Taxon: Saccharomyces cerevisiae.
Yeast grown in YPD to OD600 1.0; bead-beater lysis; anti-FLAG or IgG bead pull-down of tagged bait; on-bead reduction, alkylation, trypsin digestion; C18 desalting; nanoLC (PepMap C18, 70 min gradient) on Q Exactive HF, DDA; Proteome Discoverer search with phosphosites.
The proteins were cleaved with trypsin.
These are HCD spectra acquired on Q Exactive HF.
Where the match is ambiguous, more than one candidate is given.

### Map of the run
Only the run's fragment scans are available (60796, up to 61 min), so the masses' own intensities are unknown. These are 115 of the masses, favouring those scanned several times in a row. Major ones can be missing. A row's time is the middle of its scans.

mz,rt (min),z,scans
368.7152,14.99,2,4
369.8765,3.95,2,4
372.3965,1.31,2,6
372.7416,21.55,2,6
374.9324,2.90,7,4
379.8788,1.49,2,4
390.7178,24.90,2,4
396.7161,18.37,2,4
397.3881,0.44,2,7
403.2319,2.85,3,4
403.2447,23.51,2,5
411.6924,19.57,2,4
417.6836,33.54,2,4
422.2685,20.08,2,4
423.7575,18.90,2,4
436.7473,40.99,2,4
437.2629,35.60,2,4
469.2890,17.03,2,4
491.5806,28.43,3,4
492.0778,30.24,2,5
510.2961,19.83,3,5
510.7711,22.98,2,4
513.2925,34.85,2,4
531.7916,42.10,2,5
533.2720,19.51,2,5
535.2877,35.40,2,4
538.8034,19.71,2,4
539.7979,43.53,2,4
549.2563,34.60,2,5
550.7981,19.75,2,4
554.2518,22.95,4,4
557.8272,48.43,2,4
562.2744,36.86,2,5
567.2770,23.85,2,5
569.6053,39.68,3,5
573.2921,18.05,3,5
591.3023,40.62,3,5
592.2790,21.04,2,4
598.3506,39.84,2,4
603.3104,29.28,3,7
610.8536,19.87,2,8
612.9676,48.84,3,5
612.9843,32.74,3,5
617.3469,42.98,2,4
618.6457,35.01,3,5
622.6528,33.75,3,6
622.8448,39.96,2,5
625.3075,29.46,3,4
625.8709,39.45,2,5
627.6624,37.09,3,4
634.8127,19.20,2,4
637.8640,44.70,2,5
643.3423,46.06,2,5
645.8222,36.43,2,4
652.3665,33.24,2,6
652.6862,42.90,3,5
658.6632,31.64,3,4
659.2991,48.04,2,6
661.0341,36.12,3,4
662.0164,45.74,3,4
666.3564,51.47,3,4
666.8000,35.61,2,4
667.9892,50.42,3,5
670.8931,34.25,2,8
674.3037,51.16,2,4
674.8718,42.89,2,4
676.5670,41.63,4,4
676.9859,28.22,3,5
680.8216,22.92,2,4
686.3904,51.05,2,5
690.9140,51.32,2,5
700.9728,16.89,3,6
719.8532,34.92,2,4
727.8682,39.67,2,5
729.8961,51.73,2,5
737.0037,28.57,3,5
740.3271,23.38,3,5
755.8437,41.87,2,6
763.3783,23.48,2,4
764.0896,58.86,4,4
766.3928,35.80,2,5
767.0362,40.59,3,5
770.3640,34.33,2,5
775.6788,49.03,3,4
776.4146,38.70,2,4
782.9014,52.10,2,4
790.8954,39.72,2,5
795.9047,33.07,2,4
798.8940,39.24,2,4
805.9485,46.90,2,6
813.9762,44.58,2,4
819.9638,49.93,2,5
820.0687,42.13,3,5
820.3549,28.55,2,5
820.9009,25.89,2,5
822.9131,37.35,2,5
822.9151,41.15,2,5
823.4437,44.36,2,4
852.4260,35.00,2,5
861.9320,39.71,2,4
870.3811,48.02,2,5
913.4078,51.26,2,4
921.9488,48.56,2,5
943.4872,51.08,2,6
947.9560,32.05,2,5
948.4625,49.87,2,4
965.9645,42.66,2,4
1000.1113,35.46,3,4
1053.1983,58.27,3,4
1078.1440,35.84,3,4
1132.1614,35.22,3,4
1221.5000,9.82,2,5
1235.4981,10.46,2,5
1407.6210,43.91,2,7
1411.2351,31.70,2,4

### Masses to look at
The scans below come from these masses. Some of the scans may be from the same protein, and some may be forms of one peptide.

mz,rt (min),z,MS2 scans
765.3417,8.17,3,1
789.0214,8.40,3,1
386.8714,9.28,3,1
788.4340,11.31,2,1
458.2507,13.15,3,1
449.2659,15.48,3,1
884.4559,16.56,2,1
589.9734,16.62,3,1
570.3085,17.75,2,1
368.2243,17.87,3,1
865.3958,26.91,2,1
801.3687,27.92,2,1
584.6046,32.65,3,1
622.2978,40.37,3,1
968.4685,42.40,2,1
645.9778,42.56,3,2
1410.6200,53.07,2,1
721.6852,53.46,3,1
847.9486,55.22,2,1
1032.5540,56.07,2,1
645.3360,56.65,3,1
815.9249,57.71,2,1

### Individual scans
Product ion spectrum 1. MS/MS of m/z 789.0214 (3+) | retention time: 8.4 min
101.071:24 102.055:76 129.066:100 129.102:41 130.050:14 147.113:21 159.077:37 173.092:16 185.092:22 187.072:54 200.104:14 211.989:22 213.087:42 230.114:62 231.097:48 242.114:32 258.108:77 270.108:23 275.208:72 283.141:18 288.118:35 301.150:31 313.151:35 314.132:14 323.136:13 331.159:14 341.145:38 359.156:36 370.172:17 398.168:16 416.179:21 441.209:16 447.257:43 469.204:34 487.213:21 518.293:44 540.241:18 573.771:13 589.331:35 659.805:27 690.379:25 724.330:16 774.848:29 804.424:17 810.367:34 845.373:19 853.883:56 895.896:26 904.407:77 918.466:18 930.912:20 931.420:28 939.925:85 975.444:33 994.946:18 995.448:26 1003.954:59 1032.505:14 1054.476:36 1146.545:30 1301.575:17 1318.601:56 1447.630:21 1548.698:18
Peak labels:
147.11 → y1
275.21 → y2
447.26 → y4
518.29 → y5
589.33 → y6
690.38 → y7
804.42 → y8
918.47 → y9
1032.51 → y10
1146.55 → y11
1318.60 → y13
659.81 → y13++
1447.63 → y14
724.33 → y14++
1548.70 → y15
774.85 → y15++
810.37 → y16++
853.88 → y17++
904.41 → y18++
939.93 → y19++
975.44 → y20++
1003.95 → y21++
1054.48 → y22++
129.07 → b2
258.11 → b3
359.16 → b4
416.18 → b5
487.21 → b6
129.10 → y1-H2O
1301.58 → y13-NH3
845.37 → y17-NH3++
895.90 → y18-NH3++
930.91 → y19-H2O++
931.42 → y19-NH3++
994.95 → y21-H2O++
995.45 → y21-NH3++
341.15 → b4-H2O
398.17 → b5-H2O
469.20 → b6-H2O
540.24 → b7-H2O
101.07 → a2
230.11 → a3
331.16 → a4
159.08 → internal TG
173.09 → internal AT
187.07 → internal GE
200.10 → internal GAA
213.09 → internal ET-H2O
231.10 → internal ET
270.11 → internal GET-H2O
288.12 → internal GET
301.15 → internal GDK
102.06 → imm E
Sequences that fit:
1. AGETGAATSATEGDNNNNTAAGDKK (99%)

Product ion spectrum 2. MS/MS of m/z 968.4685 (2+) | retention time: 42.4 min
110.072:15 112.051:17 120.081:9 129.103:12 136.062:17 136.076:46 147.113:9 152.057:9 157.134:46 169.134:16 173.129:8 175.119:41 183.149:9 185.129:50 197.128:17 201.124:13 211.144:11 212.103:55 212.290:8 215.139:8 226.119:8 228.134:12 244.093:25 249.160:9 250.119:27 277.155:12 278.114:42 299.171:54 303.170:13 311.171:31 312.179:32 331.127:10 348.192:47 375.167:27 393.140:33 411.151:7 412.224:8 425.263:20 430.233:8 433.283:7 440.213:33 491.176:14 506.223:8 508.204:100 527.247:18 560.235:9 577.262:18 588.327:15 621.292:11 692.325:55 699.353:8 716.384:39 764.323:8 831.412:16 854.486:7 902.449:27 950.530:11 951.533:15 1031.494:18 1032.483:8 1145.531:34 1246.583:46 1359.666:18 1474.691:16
Peak labels:
175.12 → y1
312.18 → y2
425.26 → y3
588.33 → y4
716.38 → y5
831.41 → y6
902.45 → y7
1031.49 → y8
1145.53 → y9
1246.58 → y10
1359.67 → y11
1474.69 → y12
185.13 → b2
299.17 → b3
577.26 → b5
699.35 → y5-NH3
560.24 → b5-NH3
157.13 → a2
197.13 → internal LT-H2O
215.14 → internal LT
228.13 → internal IN
244.09 → internal NE
249.16 → internal YL-CO
250.12 → internal NY-CO
277.16 → internal YL
278.11 → internal NY
393.14 → internal NYD
506.22 → internal INYD
110.07 → imm H
136.08 → imm Y
Sequences that fit:
1. AINYDLTNEADQYLHR (90%)

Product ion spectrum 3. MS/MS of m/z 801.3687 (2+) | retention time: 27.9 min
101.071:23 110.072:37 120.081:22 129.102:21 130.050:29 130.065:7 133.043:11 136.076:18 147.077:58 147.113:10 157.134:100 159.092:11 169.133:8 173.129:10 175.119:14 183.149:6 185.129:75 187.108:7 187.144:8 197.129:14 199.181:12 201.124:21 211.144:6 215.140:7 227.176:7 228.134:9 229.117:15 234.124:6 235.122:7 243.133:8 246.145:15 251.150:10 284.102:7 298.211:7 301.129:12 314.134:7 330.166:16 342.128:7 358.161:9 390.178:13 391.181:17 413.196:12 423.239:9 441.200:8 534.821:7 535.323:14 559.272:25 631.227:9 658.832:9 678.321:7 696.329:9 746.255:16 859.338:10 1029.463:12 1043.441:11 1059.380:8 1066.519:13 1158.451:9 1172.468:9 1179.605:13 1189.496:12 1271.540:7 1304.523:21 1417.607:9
Peak labels:
147.08 → y1
246.15 → y2
559.27 → y5
696.33 → y6
1029.46 → y9
1189.50 → y10
1304.52 → y11
1417.61 → y12
185.13 → b2
298.21 → b3
130.05 → y1-NH3
228.13 → y2-H2O
229.12 → y2-NH3
358.16 → y3-NH3
678.32 → y6-H2O
1172.47 → y10-NH3
157.13 → a2
199.18 → internal II-CO
227.18 → internal II
314.13 → internal PSE
101.07 → imm Q
110.07 → imm H
120.08 → imm F
133.04 → imm C(cam)
Sequences that fit:
1. AIIDC(cam)GFEHPSEVQ (99%)

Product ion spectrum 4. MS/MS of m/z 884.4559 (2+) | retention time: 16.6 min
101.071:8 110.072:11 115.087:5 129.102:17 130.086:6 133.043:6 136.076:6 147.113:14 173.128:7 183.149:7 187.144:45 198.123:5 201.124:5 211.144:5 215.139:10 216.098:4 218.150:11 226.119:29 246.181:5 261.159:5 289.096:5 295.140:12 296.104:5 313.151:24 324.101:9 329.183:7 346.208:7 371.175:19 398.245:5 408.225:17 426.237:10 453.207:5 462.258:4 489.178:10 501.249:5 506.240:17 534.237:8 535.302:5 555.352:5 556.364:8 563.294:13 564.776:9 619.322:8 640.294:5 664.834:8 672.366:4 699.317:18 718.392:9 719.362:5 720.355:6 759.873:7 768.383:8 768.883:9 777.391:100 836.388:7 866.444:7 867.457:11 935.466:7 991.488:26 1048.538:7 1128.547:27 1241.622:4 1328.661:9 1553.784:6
Peak labels:
147.11 → y1
218.15 → y2
346.21 → y3
506.24 → y4
619.32 → y5
718.39 → y6
991.49 → y9
1128.55 → y10
564.78 → y10++
1241.62 → y11
1328.66 → y12
664.83 → y12++
1553.78 → y14
777.39 → y14++
215.14 → b2
129.10 → y1-H2O
130.09 → y1-NH3
201.12 → y2-NH3
329.18 → y3-NH3
720.36 → y13-NH3++
768.38 → y14-H2O++
768.88 → y14-NH3++
187.14 → a2
183.15 → internal IP-CO
198.12 → internal PQ-CO
211.14 → internal IP
216.10 → internal QS
226.12 → internal PQ
289.10 → internal C(cam)Q
295.14 → internal PQS-H2O
313.15 → internal PQS
426.24 → internal IPQS
501.25 → internal VLC(cam)Q
563.29 → internal PQSIH
101.07 → imm Q
110.07 → imm H
133.04 → imm C(cam)
Sequences that fit:
1. TIPQSIHGTDVLC(cam)QAK (99%)

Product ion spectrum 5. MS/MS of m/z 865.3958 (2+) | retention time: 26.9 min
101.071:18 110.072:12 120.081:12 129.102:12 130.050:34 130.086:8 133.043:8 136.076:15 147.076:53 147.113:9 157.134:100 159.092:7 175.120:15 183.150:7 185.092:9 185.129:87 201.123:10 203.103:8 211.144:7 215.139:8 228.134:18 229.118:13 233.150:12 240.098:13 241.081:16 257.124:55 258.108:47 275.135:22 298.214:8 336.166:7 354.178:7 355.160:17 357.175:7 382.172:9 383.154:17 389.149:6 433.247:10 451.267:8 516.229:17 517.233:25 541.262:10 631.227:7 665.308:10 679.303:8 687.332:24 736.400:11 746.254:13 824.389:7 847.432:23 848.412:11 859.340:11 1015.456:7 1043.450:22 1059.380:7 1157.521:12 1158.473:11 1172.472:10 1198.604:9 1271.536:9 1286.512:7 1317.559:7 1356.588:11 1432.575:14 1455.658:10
Compared with scan 3, the neutral mass is about 128.05 Da heavier. Shared peaks include that scan's b2, b3 and y1. Moved by the same mass: that scan's y5 to 687.33 (y6 here), y6 to 824.39 (y7 here), y9 to 1157.52 (y10 here), y10 to 1317.56 (y11 here), y11 to 1432.58 (y12 here).
Peak labels:
147.08 → y1
275.14 → y2
687.33 → y6
824.39 → y7
1157.52 → y10
1317.56 → y11
1432.58 → y12
185.13 → b2
298.21 → b3
1356.59 → b12
1455.66 → b13
130.05 → y1-NH3
257.12 → y2-H2O
258.11 → y2-NH3
357.18 → y3-NH3
157.13 → a2
185.09 → internal PS
201.12 → internal ID-CO
228.13 → internal VQ
229.12 → internal ID
389.15 → internal IDC(cam)
541.26 → internal PSEVQ
101.07 → imm Q
110.07 → imm H
120.08 → imm F
133.04 → imm C(cam)
Sequences that fit:
1. AIIDC(cam)GFEHPSEVQQ (99%)

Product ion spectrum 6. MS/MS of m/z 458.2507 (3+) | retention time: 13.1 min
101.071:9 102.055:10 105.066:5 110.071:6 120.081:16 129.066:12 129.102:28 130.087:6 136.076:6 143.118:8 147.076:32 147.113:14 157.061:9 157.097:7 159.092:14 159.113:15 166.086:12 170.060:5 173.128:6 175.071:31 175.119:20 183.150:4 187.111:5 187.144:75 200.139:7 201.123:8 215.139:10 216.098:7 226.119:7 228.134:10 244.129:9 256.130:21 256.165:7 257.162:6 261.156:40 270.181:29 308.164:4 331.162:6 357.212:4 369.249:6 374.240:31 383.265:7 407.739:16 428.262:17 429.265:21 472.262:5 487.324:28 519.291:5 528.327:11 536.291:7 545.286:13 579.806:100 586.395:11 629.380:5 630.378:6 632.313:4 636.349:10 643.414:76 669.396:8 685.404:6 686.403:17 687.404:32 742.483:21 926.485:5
Peak labels:
175.12 → y1
545.29 → y4
407.74 → y6++
472.26 → y7++
536.29 → y8++
579.81 → y9++
636.35 → y10++
215.14 → b2
926.49 → y7-NH3
187.14 → a2
101.07 → imm Q
102.06 → imm E
Sequences that fit:
1. TLSQEIRPIC(cam)R (99%)

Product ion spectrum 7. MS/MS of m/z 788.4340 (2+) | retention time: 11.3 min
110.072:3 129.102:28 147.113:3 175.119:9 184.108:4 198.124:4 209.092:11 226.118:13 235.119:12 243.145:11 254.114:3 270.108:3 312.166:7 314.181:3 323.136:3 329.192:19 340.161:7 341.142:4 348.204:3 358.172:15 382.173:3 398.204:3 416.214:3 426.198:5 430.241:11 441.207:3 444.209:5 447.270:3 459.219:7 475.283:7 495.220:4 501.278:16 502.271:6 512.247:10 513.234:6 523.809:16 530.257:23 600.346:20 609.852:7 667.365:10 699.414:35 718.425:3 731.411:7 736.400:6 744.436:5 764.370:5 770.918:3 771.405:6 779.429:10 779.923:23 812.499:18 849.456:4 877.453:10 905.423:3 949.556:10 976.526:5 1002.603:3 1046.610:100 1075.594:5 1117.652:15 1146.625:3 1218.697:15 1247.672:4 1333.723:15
Peak labels:
175.12 → y1
329.19 → y3
430.24 → y4
501.28 → y5
600.35 → y6
699.41 → y7
812.50 → y8
949.56 → y9
475.28 → y9++
1046.61 → y10
523.81 → y10++
1117.65 → y11
1218.70 → y12
609.85 → y12++
1333.72 → y13
667.37 → y13++
731.41 → y14++
243.15 → b2
358.17 → b3
459.22 → b4
530.26 → b5
764.37 → b7
877.45 → b8
976.53 → b9
1075.59 → b10
1146.63 → b11
1247.67 → b12
312.17 → y3-NH3
226.12 → b2-NH3
340.16 → b3-H2O
341.14 → b3-NH3
441.21 → b4-H2O
512.25 → b5-H2O
513.23 → b5-NH3
849.46 → a8
779.43 → precursor-H2O++
779.92 → precursor-NH3++
235.12 → internal PH
348.20 → internal PHI
416.21 → internal KDTA
447.27 → internal PHIV
110.07 → imm H
Sequences that fit:
1. NKDTAPHIVVATPGR (99%)

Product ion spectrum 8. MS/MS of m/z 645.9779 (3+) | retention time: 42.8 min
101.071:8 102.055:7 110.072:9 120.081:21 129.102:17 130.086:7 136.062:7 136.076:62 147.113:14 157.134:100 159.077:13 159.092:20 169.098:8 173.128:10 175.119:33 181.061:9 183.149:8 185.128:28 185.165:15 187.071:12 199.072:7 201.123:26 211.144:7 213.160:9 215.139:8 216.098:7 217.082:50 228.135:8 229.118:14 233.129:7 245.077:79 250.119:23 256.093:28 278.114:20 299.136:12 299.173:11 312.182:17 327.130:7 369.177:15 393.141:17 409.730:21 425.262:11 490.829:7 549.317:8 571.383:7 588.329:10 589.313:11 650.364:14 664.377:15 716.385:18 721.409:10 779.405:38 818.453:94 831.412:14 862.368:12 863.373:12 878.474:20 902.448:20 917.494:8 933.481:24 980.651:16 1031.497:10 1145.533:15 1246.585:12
Same neutral mass as scan 2, at another charge and at about the same time. Shared peaks include that scan's y3, y4, y5, y6, y7, y8, y9 and y10.
Peak labels:
175.12 → y1
312.18 → y2
425.26 → y3
588.33 → y4
716.39 → y5
831.41 → y6
902.45 → y7
1031.50 → y8
1145.53 → y9
1246.59 → y10
185.13 → b2
299.17 → b3
157.13 → a2
393.14 → internal NYD
101.07 → imm Q
102.06 → imm E
110.07 → imm H
136.08 → imm Y
Sequences that fit:
1. AINYDLTNEADQYLHR (99%)

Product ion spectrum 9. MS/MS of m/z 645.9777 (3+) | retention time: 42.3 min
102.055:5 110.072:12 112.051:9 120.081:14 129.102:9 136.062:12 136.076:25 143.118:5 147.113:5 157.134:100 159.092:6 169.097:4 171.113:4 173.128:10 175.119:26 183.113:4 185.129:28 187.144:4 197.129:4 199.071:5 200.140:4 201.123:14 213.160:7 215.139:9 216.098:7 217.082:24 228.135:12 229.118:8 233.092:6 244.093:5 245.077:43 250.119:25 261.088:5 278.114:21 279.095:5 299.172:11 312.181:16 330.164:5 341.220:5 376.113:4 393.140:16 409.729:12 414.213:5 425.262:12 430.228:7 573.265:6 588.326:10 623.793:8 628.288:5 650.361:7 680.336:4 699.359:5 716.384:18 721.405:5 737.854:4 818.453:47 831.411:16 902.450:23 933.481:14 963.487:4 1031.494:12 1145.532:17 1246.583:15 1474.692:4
Same precursor as scan 8 and at about the same time. Shared peaks include scan 8's y3, y4, y5, y6, y7, y8, y9 and y10.
Peak labels:
175.12 → y1
312.18 → y2
425.26 → y3
588.33 → y4
716.38 → y5
831.41 → y6
902.45 → y7
1031.49 → y8
1145.53 → y9
1246.58 → y10
623.79 → y10++
680.34 → y11++
1474.69 → y12
737.85 → y12++
185.13 → b2
299.17 → b3
699.36 → y5-NH3
157.13 → a2
187.14 → internal LT-CO
197.13 → internal LT-H2O
200.14 → internal IN-CO
201.12 → internal DL-CO
215.14 → internal LT
216.10 → internal TN
228.14 → internal IN
229.12 → internal DL
244.09 → internal NE
250.12 → internal NY-CO
278.11 → internal NY
330.16 → internal DLT
393.14 → internal NYD
414.21 → internal YLH
102.06 → imm E
110.07 → imm H
136.08 → imm Y
Sequences that fit:
1. AINYDLTNEADQYLHR (99%)

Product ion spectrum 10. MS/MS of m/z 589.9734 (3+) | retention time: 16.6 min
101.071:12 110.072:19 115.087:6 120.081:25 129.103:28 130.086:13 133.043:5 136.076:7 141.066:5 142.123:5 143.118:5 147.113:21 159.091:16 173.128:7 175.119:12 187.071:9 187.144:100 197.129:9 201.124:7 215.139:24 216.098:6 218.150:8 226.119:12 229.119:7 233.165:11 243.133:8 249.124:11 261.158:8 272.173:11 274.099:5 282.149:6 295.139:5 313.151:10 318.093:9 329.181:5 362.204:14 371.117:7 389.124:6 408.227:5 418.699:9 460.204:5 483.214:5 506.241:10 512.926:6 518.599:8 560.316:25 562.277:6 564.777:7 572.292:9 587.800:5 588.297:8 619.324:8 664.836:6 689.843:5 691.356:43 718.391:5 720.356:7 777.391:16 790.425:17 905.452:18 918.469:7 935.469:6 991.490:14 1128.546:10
The same neutral mass as scan 4, in a different charge state and at about the same time. The peaks in common include that scan's y4, y5, y6, y9, y10, y10++, y12++ and y14++.
Peak labels:
147.11 → y1
218.15 → y2
506.24 → y4
619.32 → y5
718.39 → y6
991.49 → y9
1128.55 → y10
564.78 → y10++
664.84 → y12++
777.39 → y14++
518.60 → y14+++
215.14 → b2
129.10 → y1-H2O
130.09 → y1-NH3
201.12 → y2-NH3
329.18 → y3-NH3
720.36 → y13-NH3++
197.13 → b2-H2O
918.47 → b9-NH3
187.14 → a2
295.14 → internal PQS-H2O
313.15 → internal PQS
101.07 → imm Q
110.07 → imm H
133.04 → imm C(cam)
Sequences that fit:
1. TIPQSIHGTDVLC(cam)QAK (99%)

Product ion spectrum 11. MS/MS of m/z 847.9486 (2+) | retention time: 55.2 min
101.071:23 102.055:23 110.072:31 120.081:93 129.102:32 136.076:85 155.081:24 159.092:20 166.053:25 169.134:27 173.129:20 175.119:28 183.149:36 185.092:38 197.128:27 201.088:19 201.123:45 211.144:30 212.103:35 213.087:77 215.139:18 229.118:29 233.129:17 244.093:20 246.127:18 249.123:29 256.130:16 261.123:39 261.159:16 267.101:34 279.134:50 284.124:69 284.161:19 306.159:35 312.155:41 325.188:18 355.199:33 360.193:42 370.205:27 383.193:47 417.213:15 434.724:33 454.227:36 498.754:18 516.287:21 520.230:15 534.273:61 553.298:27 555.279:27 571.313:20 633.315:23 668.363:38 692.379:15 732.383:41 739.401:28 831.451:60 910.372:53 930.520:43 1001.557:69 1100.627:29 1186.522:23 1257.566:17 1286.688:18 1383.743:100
Peak labels:
175.12 → y1
520.23 → y4
633.32 → y5
732.38 → y6
831.45 → y7
930.52 → y8
1001.56 → y9
1100.63 → y10
1286.69 → y12
1383.74 → y13
692.38 → y13++
213.09 → b2
312.16 → b3
185.09 → a2
284.16 → a3
284.12 → internal PGE
383.19 → internal VPGE
454.23 → internal PGEVA
553.30 → internal PGEVAV
102.06 → imm E
Sequences that fit:
1. DPVPGEVAVVVIC(cam)NAR (99%)

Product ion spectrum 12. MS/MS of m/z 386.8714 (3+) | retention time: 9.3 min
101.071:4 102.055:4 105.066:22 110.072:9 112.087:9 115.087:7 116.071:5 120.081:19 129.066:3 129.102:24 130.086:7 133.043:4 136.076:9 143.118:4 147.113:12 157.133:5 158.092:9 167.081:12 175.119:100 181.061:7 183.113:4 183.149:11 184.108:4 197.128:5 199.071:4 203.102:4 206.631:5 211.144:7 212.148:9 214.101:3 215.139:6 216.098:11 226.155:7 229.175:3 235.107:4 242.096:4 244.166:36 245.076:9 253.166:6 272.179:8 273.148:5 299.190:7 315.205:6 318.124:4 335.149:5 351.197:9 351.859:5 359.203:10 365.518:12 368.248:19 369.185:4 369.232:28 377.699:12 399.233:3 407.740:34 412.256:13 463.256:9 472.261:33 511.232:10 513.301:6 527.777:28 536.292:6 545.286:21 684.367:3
Relative to scan 6, this peptide measures about 214.14 Da lighter. Shared peaks include that scan's y1, y4, y6++, y7++ and y8++.
Peak labels:
175.12 → y1
335.15 → y2
545.29 → y4
273.15 → y4++
351.20 → y5++
407.74 → y6++
472.26 → y7++
536.29 → y8++
216.10 → b2
158.09 → y1-NH3
318.12 → y2-NH3
684.37 → y5-NH3
463.26 → y7-H2O++
527.78 → y8-NH3++
199.07 → b2-NH3
399.23 → internal EIR
101.07 → imm Q
102.06 → imm E
112.09 → imm R-NH3
133.04 → imm C(cam)
Sequences that fit:
1. SQEIRPIC(cam)R (99%)

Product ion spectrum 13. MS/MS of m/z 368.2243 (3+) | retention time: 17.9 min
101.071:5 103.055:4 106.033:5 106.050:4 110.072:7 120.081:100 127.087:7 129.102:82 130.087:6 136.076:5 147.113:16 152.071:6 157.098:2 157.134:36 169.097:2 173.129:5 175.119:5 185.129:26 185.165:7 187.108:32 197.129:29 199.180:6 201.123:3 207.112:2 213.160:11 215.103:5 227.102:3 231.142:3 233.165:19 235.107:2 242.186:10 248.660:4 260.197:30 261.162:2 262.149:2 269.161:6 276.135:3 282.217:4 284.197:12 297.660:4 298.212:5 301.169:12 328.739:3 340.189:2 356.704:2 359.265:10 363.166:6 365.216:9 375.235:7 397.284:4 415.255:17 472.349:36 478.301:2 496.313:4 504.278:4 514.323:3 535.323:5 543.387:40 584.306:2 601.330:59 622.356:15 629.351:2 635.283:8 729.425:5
Peak labels:
175.12 → y1
262.15 → y2
375.24 → y3
504.28 → y4
601.33 → y5
301.17 → y5++
729.43 → y6
365.22 → y6++
478.30 → y8++
261.16 → b2
584.31 → y5-NH3
356.70 → y6-NH3++
233.17 → a2
340.19 → internal PEL
120.08 → imm F
Sequences that fit:
1. FLLKPELSR (99%)

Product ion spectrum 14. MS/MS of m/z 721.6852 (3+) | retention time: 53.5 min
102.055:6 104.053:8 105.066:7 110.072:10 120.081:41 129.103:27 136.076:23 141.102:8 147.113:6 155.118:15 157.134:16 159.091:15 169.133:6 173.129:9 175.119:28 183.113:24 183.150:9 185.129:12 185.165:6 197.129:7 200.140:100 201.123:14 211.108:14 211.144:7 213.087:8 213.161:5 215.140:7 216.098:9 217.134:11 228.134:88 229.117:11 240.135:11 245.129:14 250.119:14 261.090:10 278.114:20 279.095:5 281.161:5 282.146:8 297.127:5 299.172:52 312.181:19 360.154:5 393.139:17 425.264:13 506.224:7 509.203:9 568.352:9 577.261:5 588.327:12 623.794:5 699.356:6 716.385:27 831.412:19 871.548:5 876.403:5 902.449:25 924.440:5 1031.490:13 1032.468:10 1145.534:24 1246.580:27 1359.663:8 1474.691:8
Relative to scan 2, this peptide measures about 227.11 Da heavier. Recurring here: scan 2's y5, y6, y7, y8, y9, y10, y11 and y12.
Peak labels:
175.12 → y1
312.18 → y2
425.26 → y3
588.33 → y4
716.39 → y5
831.41 → y6
902.45 → y7
1031.49 → y8
1145.53 → y9
1246.58 → y10
623.79 → y10++
1359.66 → y11
1474.69 → y12
876.40 → y14++
228.13 → b2
299.17 → b3
699.36 → y5-NH3
924.44 → y15-NH3++
211.11 → b2-NH3
281.16 → b3-H2O
282.15 → b3-NH3
200.14 → a2
157.13 → internal LA-CO
185.13 → internal LA
197.13 → internal LT-H2O
201.12 → internal DL-CO
215.14 → internal LT
216.10 → internal TN
229.12 → internal DL
250.12 → internal NY-CO
278.11 → internal NY
279.10 → internal YD
393.14 → internal NYD
506.22 → internal INYD
102.06 → imm E
110.07 → imm H
136.08 → imm Y
Sequences that fit:
1. NLAINYDLTNEADQYLHR (99%)

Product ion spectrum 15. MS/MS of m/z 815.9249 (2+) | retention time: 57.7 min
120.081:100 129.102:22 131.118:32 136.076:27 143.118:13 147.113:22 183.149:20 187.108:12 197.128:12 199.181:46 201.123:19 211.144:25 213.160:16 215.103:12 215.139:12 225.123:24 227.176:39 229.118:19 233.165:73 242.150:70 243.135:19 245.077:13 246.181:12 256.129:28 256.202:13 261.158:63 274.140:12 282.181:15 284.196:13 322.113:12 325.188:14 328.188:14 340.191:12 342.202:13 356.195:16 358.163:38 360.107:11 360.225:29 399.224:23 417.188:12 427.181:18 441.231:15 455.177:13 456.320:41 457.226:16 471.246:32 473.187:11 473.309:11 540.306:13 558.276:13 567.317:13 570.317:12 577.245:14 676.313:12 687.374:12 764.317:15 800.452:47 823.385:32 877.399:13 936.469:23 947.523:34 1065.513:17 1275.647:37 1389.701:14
Peak labels:
147.11 → y1
577.25 → y5
676.31 → y6
823.39 → y7
936.47 → y8
1065.51 → y9
1275.65 → y11
1389.70 → y12
242.15 → b2
356.20 → b3
129.10 → y1-H2O
201.12 → y2-NH3
225.12 → b2-NH3
325.19 → internal NPL
360.11 → internal DDE
120.08 → imm F
Sequences that fit:
1. LQNPLEIFVDDEAK (90%)

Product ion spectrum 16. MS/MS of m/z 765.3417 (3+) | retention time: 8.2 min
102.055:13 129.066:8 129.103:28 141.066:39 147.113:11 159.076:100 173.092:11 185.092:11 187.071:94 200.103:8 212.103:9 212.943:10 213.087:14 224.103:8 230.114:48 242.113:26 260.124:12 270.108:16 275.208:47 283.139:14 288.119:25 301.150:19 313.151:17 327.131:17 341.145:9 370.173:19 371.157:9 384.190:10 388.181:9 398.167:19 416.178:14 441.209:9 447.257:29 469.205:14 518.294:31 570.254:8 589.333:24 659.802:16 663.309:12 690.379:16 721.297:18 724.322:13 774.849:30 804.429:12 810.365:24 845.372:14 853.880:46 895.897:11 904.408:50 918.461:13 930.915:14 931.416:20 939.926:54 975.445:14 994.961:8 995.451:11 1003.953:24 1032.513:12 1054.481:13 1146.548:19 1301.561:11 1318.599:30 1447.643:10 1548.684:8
Against scan 1, this peptide measures about 71.04 Da lighter. Recurring here: that scan's y15++, y16++, y17++, y18++, y19++, y20++, y21++ and y22++. Moved by the same mass: that scan's b3 to 187.07 (b2 here), b4 to 288.12 (b3 here), b6 to 416.18 (b5 here).
Peak labels:
147.11 → y1
275.21 → y2
447.26 → y4
518.29 → y5
589.33 → y6
690.38 → y7
804.43 → y8
918.46 → y9
1032.51 → y10
1146.55 → y11
1318.60 → y13
659.80 → y13++
1447.64 → y14
724.32 → y14++
1548.68 → y15
774.85 → y15++
810.37 → y16++
853.88 → y17++
904.41 → y18++
939.93 → y19++
975.45 → y20++
1003.95 → y21++
1054.48 → y22++
187.07 → b2
288.12 → b3
416.18 → b5
129.10 → y1-H2O
1301.56 → y13-NH3
845.37 → y17-NH3++
895.90 → y18-NH3++
930.92 → y19-H2O++
931.42 → y19-NH3++
270.11 → b3-H2O
327.13 → b4-H2O
398.17 → b5-H2O
469.21 → b6-H2O
570.25 → b7-H2O
159.08 → a2
260.12 → a3
388.18 → a5
129.07 → internal GA
173.09 → internal AT
200.10 → internal GAA
212.10 → internal TGA-H2O
230.11 → internal TGA
301.15 → internal GDK
102.06 → imm E
Sequences that fit:
1. GETGAATSATEGDNNNNTAAGDKK (99%)

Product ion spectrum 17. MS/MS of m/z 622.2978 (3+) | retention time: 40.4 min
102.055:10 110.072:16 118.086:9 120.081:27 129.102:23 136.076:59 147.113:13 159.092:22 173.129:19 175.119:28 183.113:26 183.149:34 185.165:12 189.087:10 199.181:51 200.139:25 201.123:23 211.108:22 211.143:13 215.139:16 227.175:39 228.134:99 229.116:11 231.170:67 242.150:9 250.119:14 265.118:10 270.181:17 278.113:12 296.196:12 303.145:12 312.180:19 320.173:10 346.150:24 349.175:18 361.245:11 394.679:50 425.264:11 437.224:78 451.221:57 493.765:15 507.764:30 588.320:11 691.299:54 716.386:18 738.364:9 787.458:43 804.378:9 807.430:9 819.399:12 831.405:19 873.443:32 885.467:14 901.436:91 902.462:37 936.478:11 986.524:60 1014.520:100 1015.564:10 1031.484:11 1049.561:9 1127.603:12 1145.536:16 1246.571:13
Against scan 9, this peptide measures about 71.04 Da lighter. The peaks in common include that scan's y3, y4, y5, y6, y7, y8, y9 and y10. Moved by the same mass: that scan's b3 to 228.13 (b2 here).
Peak labels:
175.12 → y1
312.18 → y2
425.26 → y3
588.32 → y4
716.39 → y5
831.41 → y6
902.46 → y7
1031.48 → y8
1145.54 → y9
1246.57 → y10
228.13 → b2
211.11 → b2-NH3
200.14 → a2
102.06 → imm E
110.07 → imm H
136.08 → imm Y
Sequences that fit:
1. INYDLTNEADQYLHR (99%)

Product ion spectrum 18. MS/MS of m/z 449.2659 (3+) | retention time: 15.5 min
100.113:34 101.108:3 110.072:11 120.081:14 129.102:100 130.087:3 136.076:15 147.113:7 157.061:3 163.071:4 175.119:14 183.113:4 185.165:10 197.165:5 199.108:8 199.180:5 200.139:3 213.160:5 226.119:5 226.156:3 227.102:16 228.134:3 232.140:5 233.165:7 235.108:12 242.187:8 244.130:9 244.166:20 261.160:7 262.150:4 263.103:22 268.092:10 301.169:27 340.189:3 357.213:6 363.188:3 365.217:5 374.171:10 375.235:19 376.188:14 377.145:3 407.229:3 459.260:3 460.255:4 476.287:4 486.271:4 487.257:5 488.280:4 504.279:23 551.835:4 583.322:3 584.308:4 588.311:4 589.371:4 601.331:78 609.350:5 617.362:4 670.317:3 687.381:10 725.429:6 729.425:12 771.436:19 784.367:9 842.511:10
Relative to scan 13, this peptide measures about 243.12 Da heavier. Recurring here: that scan's y1, y2, y3, y5, y5++, y6 and y6++. Shifted by that mass: that scan's b2 to 504.28 (b4 here).
Peak labels:
175.12 → y1
262.15 → y2
375.24 → y3
601.33 → y5
301.17 → y5++
729.43 → y6
365.22 → y6++
551.84 → y9++
609.35 → y10++
244.13 → b2
504.28 → b4
617.36 → b5
842.51 → b7
583.32 → y5-H2O
584.31 → y5-NH3
226.12 → b2-H2O
227.10 → b2-NH3
374.17 → b3-NH3
486.27 → b4-H2O
487.26 → b4-NH3
101.11 → a1
476.29 → a4
589.37 → a5
340.19 → internal PEL
376.19 → internal DFL
120.08 → imm F
Sequences that fit:
1. KDFLLKPELSR (99%)

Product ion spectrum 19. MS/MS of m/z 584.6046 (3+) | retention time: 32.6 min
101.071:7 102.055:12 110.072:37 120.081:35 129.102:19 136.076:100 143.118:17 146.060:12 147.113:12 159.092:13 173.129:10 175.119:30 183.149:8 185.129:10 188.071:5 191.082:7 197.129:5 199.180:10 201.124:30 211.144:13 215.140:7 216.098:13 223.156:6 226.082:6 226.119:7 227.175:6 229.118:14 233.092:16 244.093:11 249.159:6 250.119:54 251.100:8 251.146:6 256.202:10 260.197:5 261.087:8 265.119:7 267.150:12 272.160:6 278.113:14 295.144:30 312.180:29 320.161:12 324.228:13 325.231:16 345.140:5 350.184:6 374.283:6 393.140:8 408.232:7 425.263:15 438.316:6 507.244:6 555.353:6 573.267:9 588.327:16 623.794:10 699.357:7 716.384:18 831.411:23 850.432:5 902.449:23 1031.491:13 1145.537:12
Relative to scan 17, this peptide measures about 113.08 Da lighter. Shared peaks include scan 17's y2, y3, y4, y5, y6, y7, y8 and y9.
Peak labels:
175.12 → y1
312.18 → y2
425.26 → y3
588.33 → y4
716.38 → y5
831.41 → y6
902.45 → y7
1031.49 → y8
1145.54 → y9
573.27 → y9++
623.79 → y10++
278.11 → b2
393.14 → b3
408.23 → y3-NH3
699.36 → y5-NH3
350.18 → y5-NH3++
507.24 → y8-H2O++
261.09 → b2-NH3
250.12 → a2
197.13 → internal LT-H2O
201.12 → internal DL-CO
215.14 → internal LT
216.10 → internal TN
226.08 → internal NE-H2O
229.12 → internal DL
244.09 → internal NE
345.14 → internal TNE
101.07 → imm Q
102.06 → imm E
110.07 → imm H
136.08 → imm Y
Sequences that fit:
1. NYDLTNEADQYLHR (99%)

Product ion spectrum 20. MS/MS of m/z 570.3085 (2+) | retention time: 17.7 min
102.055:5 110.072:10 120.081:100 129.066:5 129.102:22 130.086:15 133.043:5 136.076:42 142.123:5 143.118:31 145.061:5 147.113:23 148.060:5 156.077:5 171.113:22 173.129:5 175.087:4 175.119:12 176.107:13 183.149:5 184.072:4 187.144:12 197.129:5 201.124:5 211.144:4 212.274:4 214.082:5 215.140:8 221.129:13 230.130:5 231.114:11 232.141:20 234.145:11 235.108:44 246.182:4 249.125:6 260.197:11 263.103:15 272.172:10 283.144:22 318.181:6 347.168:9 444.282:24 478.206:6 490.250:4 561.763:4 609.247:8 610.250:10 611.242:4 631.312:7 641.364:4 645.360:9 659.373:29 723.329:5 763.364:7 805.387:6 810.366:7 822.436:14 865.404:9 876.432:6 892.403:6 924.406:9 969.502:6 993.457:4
Peak labels:
147.11 → y1
234.15 → y2
444.28 → y4
659.37 → y7
822.44 → y8
969.50 → y9
171.11 → b2
318.18 → b3
129.10 → y1-H2O
130.09 → y1-NH3
641.36 → y7-H2O
143.12 → a2
173.13 → internal IS-CO
183.15 → internal PI-CO
201.12 → internal IS
211.14 → internal PI
120.08 → imm F
136.08 → imm Y
Sequences that fit:
1. AVFYGGTPISK (99%)

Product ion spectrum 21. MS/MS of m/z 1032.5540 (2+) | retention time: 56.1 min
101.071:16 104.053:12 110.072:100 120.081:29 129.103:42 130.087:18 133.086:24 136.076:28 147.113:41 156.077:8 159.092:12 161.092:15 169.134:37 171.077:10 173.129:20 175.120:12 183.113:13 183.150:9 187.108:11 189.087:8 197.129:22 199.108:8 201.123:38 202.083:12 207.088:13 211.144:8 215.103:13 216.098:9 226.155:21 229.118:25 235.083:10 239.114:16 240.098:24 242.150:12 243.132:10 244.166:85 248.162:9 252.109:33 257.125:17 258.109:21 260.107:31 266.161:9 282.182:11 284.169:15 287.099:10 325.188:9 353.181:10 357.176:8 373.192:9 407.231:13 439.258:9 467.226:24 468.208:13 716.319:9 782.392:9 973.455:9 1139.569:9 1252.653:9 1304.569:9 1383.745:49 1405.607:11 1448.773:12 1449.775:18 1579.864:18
Peak labels:
175.12 → y1
1383.75 → y13
1579.86 → y15
257.13 → b2
239.11 → b2-H2O
240.10 → b2-NH3
353.18 → b3-NH3
467.23 → b4-H2O
468.21 → b4-NH3
101.07 → a1
Sequences that fit:
1. QQLDPVPGEVAVVVIC(cam)NAR (60%)
2. none of these (40%)

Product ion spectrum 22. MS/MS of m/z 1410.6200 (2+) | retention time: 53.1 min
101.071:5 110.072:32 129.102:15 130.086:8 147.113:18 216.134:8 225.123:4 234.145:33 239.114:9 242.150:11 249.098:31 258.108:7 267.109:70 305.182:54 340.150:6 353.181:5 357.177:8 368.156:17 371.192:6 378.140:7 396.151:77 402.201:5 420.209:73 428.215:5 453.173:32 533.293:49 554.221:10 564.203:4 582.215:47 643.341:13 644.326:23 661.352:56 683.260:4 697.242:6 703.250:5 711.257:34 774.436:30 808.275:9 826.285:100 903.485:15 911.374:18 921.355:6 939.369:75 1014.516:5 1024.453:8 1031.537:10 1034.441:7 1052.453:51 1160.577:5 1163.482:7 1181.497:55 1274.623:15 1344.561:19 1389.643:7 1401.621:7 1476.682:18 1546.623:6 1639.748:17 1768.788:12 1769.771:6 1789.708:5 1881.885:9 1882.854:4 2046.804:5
Peak labels:
147.11 → y1
234.15 → y2
305.18 → y3
420.21 → y4
533.29 → y5
661.35 → y6
774.44 → y7
903.49 → y8
1031.54 → y9
1160.58 → y10
1274.62 → y11
1389.64 → y12
1476.68 → y13
1639.75 → y14
1768.79 → y15
1881.89 → y16
267.11 → b2
396.15 → b3
453.17 → b4
582.22 → b5
711.26 → b6
826.29 → b7
939.37 → b8
1052.45 → b9
1181.50 → b10
1344.56 → b11
1546.62 → b13
1789.71 → b15
2046.80 → b17
129.10 → y1-H2O
130.09 → y1-NH3
216.13 → y2-H2O
402.20 → y4-H2O
643.34 → y6-H2O
644.33 → y6-NH3
1014.52 → y9-NH3
249.10 → b2-H2O
378.14 → b3-H2O
564.20 → b5-H2O
808.28 → b7-H2O
921.36 → b8-H2O
1034.44 → b9-H2O
1163.48 → b10-H2O
239.11 → a2
368.16 → a3
554.22 → a5
683.26 → a6
911.37 → a8
1024.45 → a9
1401.62 → precursor-H2O++
242.15 → internal IQ
258.11 → internal EQ
353.18 → internal QEI-H2O
357.18 → internal QID
371.19 → internal QEI
428.22 → internal QIDA
101.07 → imm Q
110.07 → imm H
Sequences that fit:
1. (ac)-SHEGEEDLLEYSDNEQEIQIDASK (99%)

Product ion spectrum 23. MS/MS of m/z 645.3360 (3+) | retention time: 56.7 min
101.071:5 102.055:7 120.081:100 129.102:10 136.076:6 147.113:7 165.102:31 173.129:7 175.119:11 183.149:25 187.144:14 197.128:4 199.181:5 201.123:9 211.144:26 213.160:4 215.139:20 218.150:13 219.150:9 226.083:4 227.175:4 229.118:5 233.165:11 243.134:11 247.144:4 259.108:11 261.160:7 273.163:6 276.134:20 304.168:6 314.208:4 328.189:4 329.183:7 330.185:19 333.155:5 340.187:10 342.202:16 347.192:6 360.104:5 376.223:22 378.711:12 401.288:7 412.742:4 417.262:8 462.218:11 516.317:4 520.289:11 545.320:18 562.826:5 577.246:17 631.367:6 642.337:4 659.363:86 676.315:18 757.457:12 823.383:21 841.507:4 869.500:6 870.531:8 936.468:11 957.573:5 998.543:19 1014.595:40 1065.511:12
Relative to scan 15, this peptide measures about 303.15 Da heavier. The peaks in common include that scan's y1, y5, y6, y7, y8 and y9.
Peak labels:
147.11 → y1
218.15 → y2
347.19 → y3
462.22 → y4
577.25 → y5
676.32 → y6
823.38 → y7
936.47 → y8
1065.51 → y9
417.26 → b3
545.32 → b4
273.16 → b4++
659.36 → b5
330.19 → b5++
378.71 → b6++
869.50 → b7
998.54 → b8
129.10 → y1-H2O
201.12 → y2-NH3
329.18 → y3-H2O
642.34 → b5-NH3
631.37 → a5
841.51 → a7
183.15 → internal PL-CO
211.14 → internal PL
215.14 → internal LE-CO
219.15 → internal FV-CO
233.17 → internal FL-CO
243.13 → internal LE
247.14 → internal FV
261.16 → internal FL
340.19 → internal PLE
360.10 → internal DDE
101.07 → imm Q
102.06 → imm E
120.08 → imm F
Sequences that fit:
1. RFLQNPLEIFVDDEAK (99%)

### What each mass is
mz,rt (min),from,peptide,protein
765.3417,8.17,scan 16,GETGAATSATEGDNNNNTAAGDKK,SUB2
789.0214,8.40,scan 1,AGETGAATSATEGDNNNNTAAGDKK,SUB2
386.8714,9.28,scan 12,SQEIRPIC(cam)R,SUB2
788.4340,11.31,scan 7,NKDTAPHIVVATPGR,SUB2
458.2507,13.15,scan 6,TLSQEIRPIC(cam)R,SUB2
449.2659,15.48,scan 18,KDFLLKPELSR,SUB2
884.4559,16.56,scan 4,TIPQSIHGTDVLC(cam)QAK,SUB2
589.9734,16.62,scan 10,TIPQSIHGTDVLC(cam)QAK,SUB2
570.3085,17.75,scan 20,AVFYGGTPISK,SUB2
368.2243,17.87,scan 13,FLLKPELSR,SUB2
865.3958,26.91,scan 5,AIIDC(cam)GFEHPSEVQQ,SUB2
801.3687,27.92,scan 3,AIIDC(cam)GFEHPSEVQ,SUB2
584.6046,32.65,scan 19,NYDLTNEADQYLHR,SUB2
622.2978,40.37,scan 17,INYDLTNEADQYLHR,SUB2
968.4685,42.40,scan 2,AINYDLTNEADQYLHR,SUB2
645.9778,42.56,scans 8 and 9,AINYDLTNEADQYLHR,SUB2
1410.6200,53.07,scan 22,(ac)-SHEGEEDLLEYSDNEQEIQIDASK,SUB2
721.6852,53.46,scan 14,NLAINYDLTNEADQYLHR,SUB2
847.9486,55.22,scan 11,DPVPGEVAVVVIC(cam)NAR,SUB2
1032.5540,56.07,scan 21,QQLDPVPGEVAVVVIC(cam)NAR (uncertain),"SUB2, if the peptide is right"
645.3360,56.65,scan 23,RFLQNPLEIFVDDEAK,SUB2
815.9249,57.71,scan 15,LQNPLEIFVDDEAK,SUB2

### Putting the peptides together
- Scans 1, 2, 3, 4, 5, 6, 7, 8, 9, 10, 11, 12, 13, 14, 15, 16, 17, 18, 19, 20, 22 and 23: 19 peptides of ATP-dependent RNA helicase SUB2 (SUB2, Q07478). These scans cover residues 2-25, 29-53, 65-90, 92-107, 125-140, 163-173, 180-194, 249-275 and 376-393 of its 446 residues. Scan 21 may belong here too.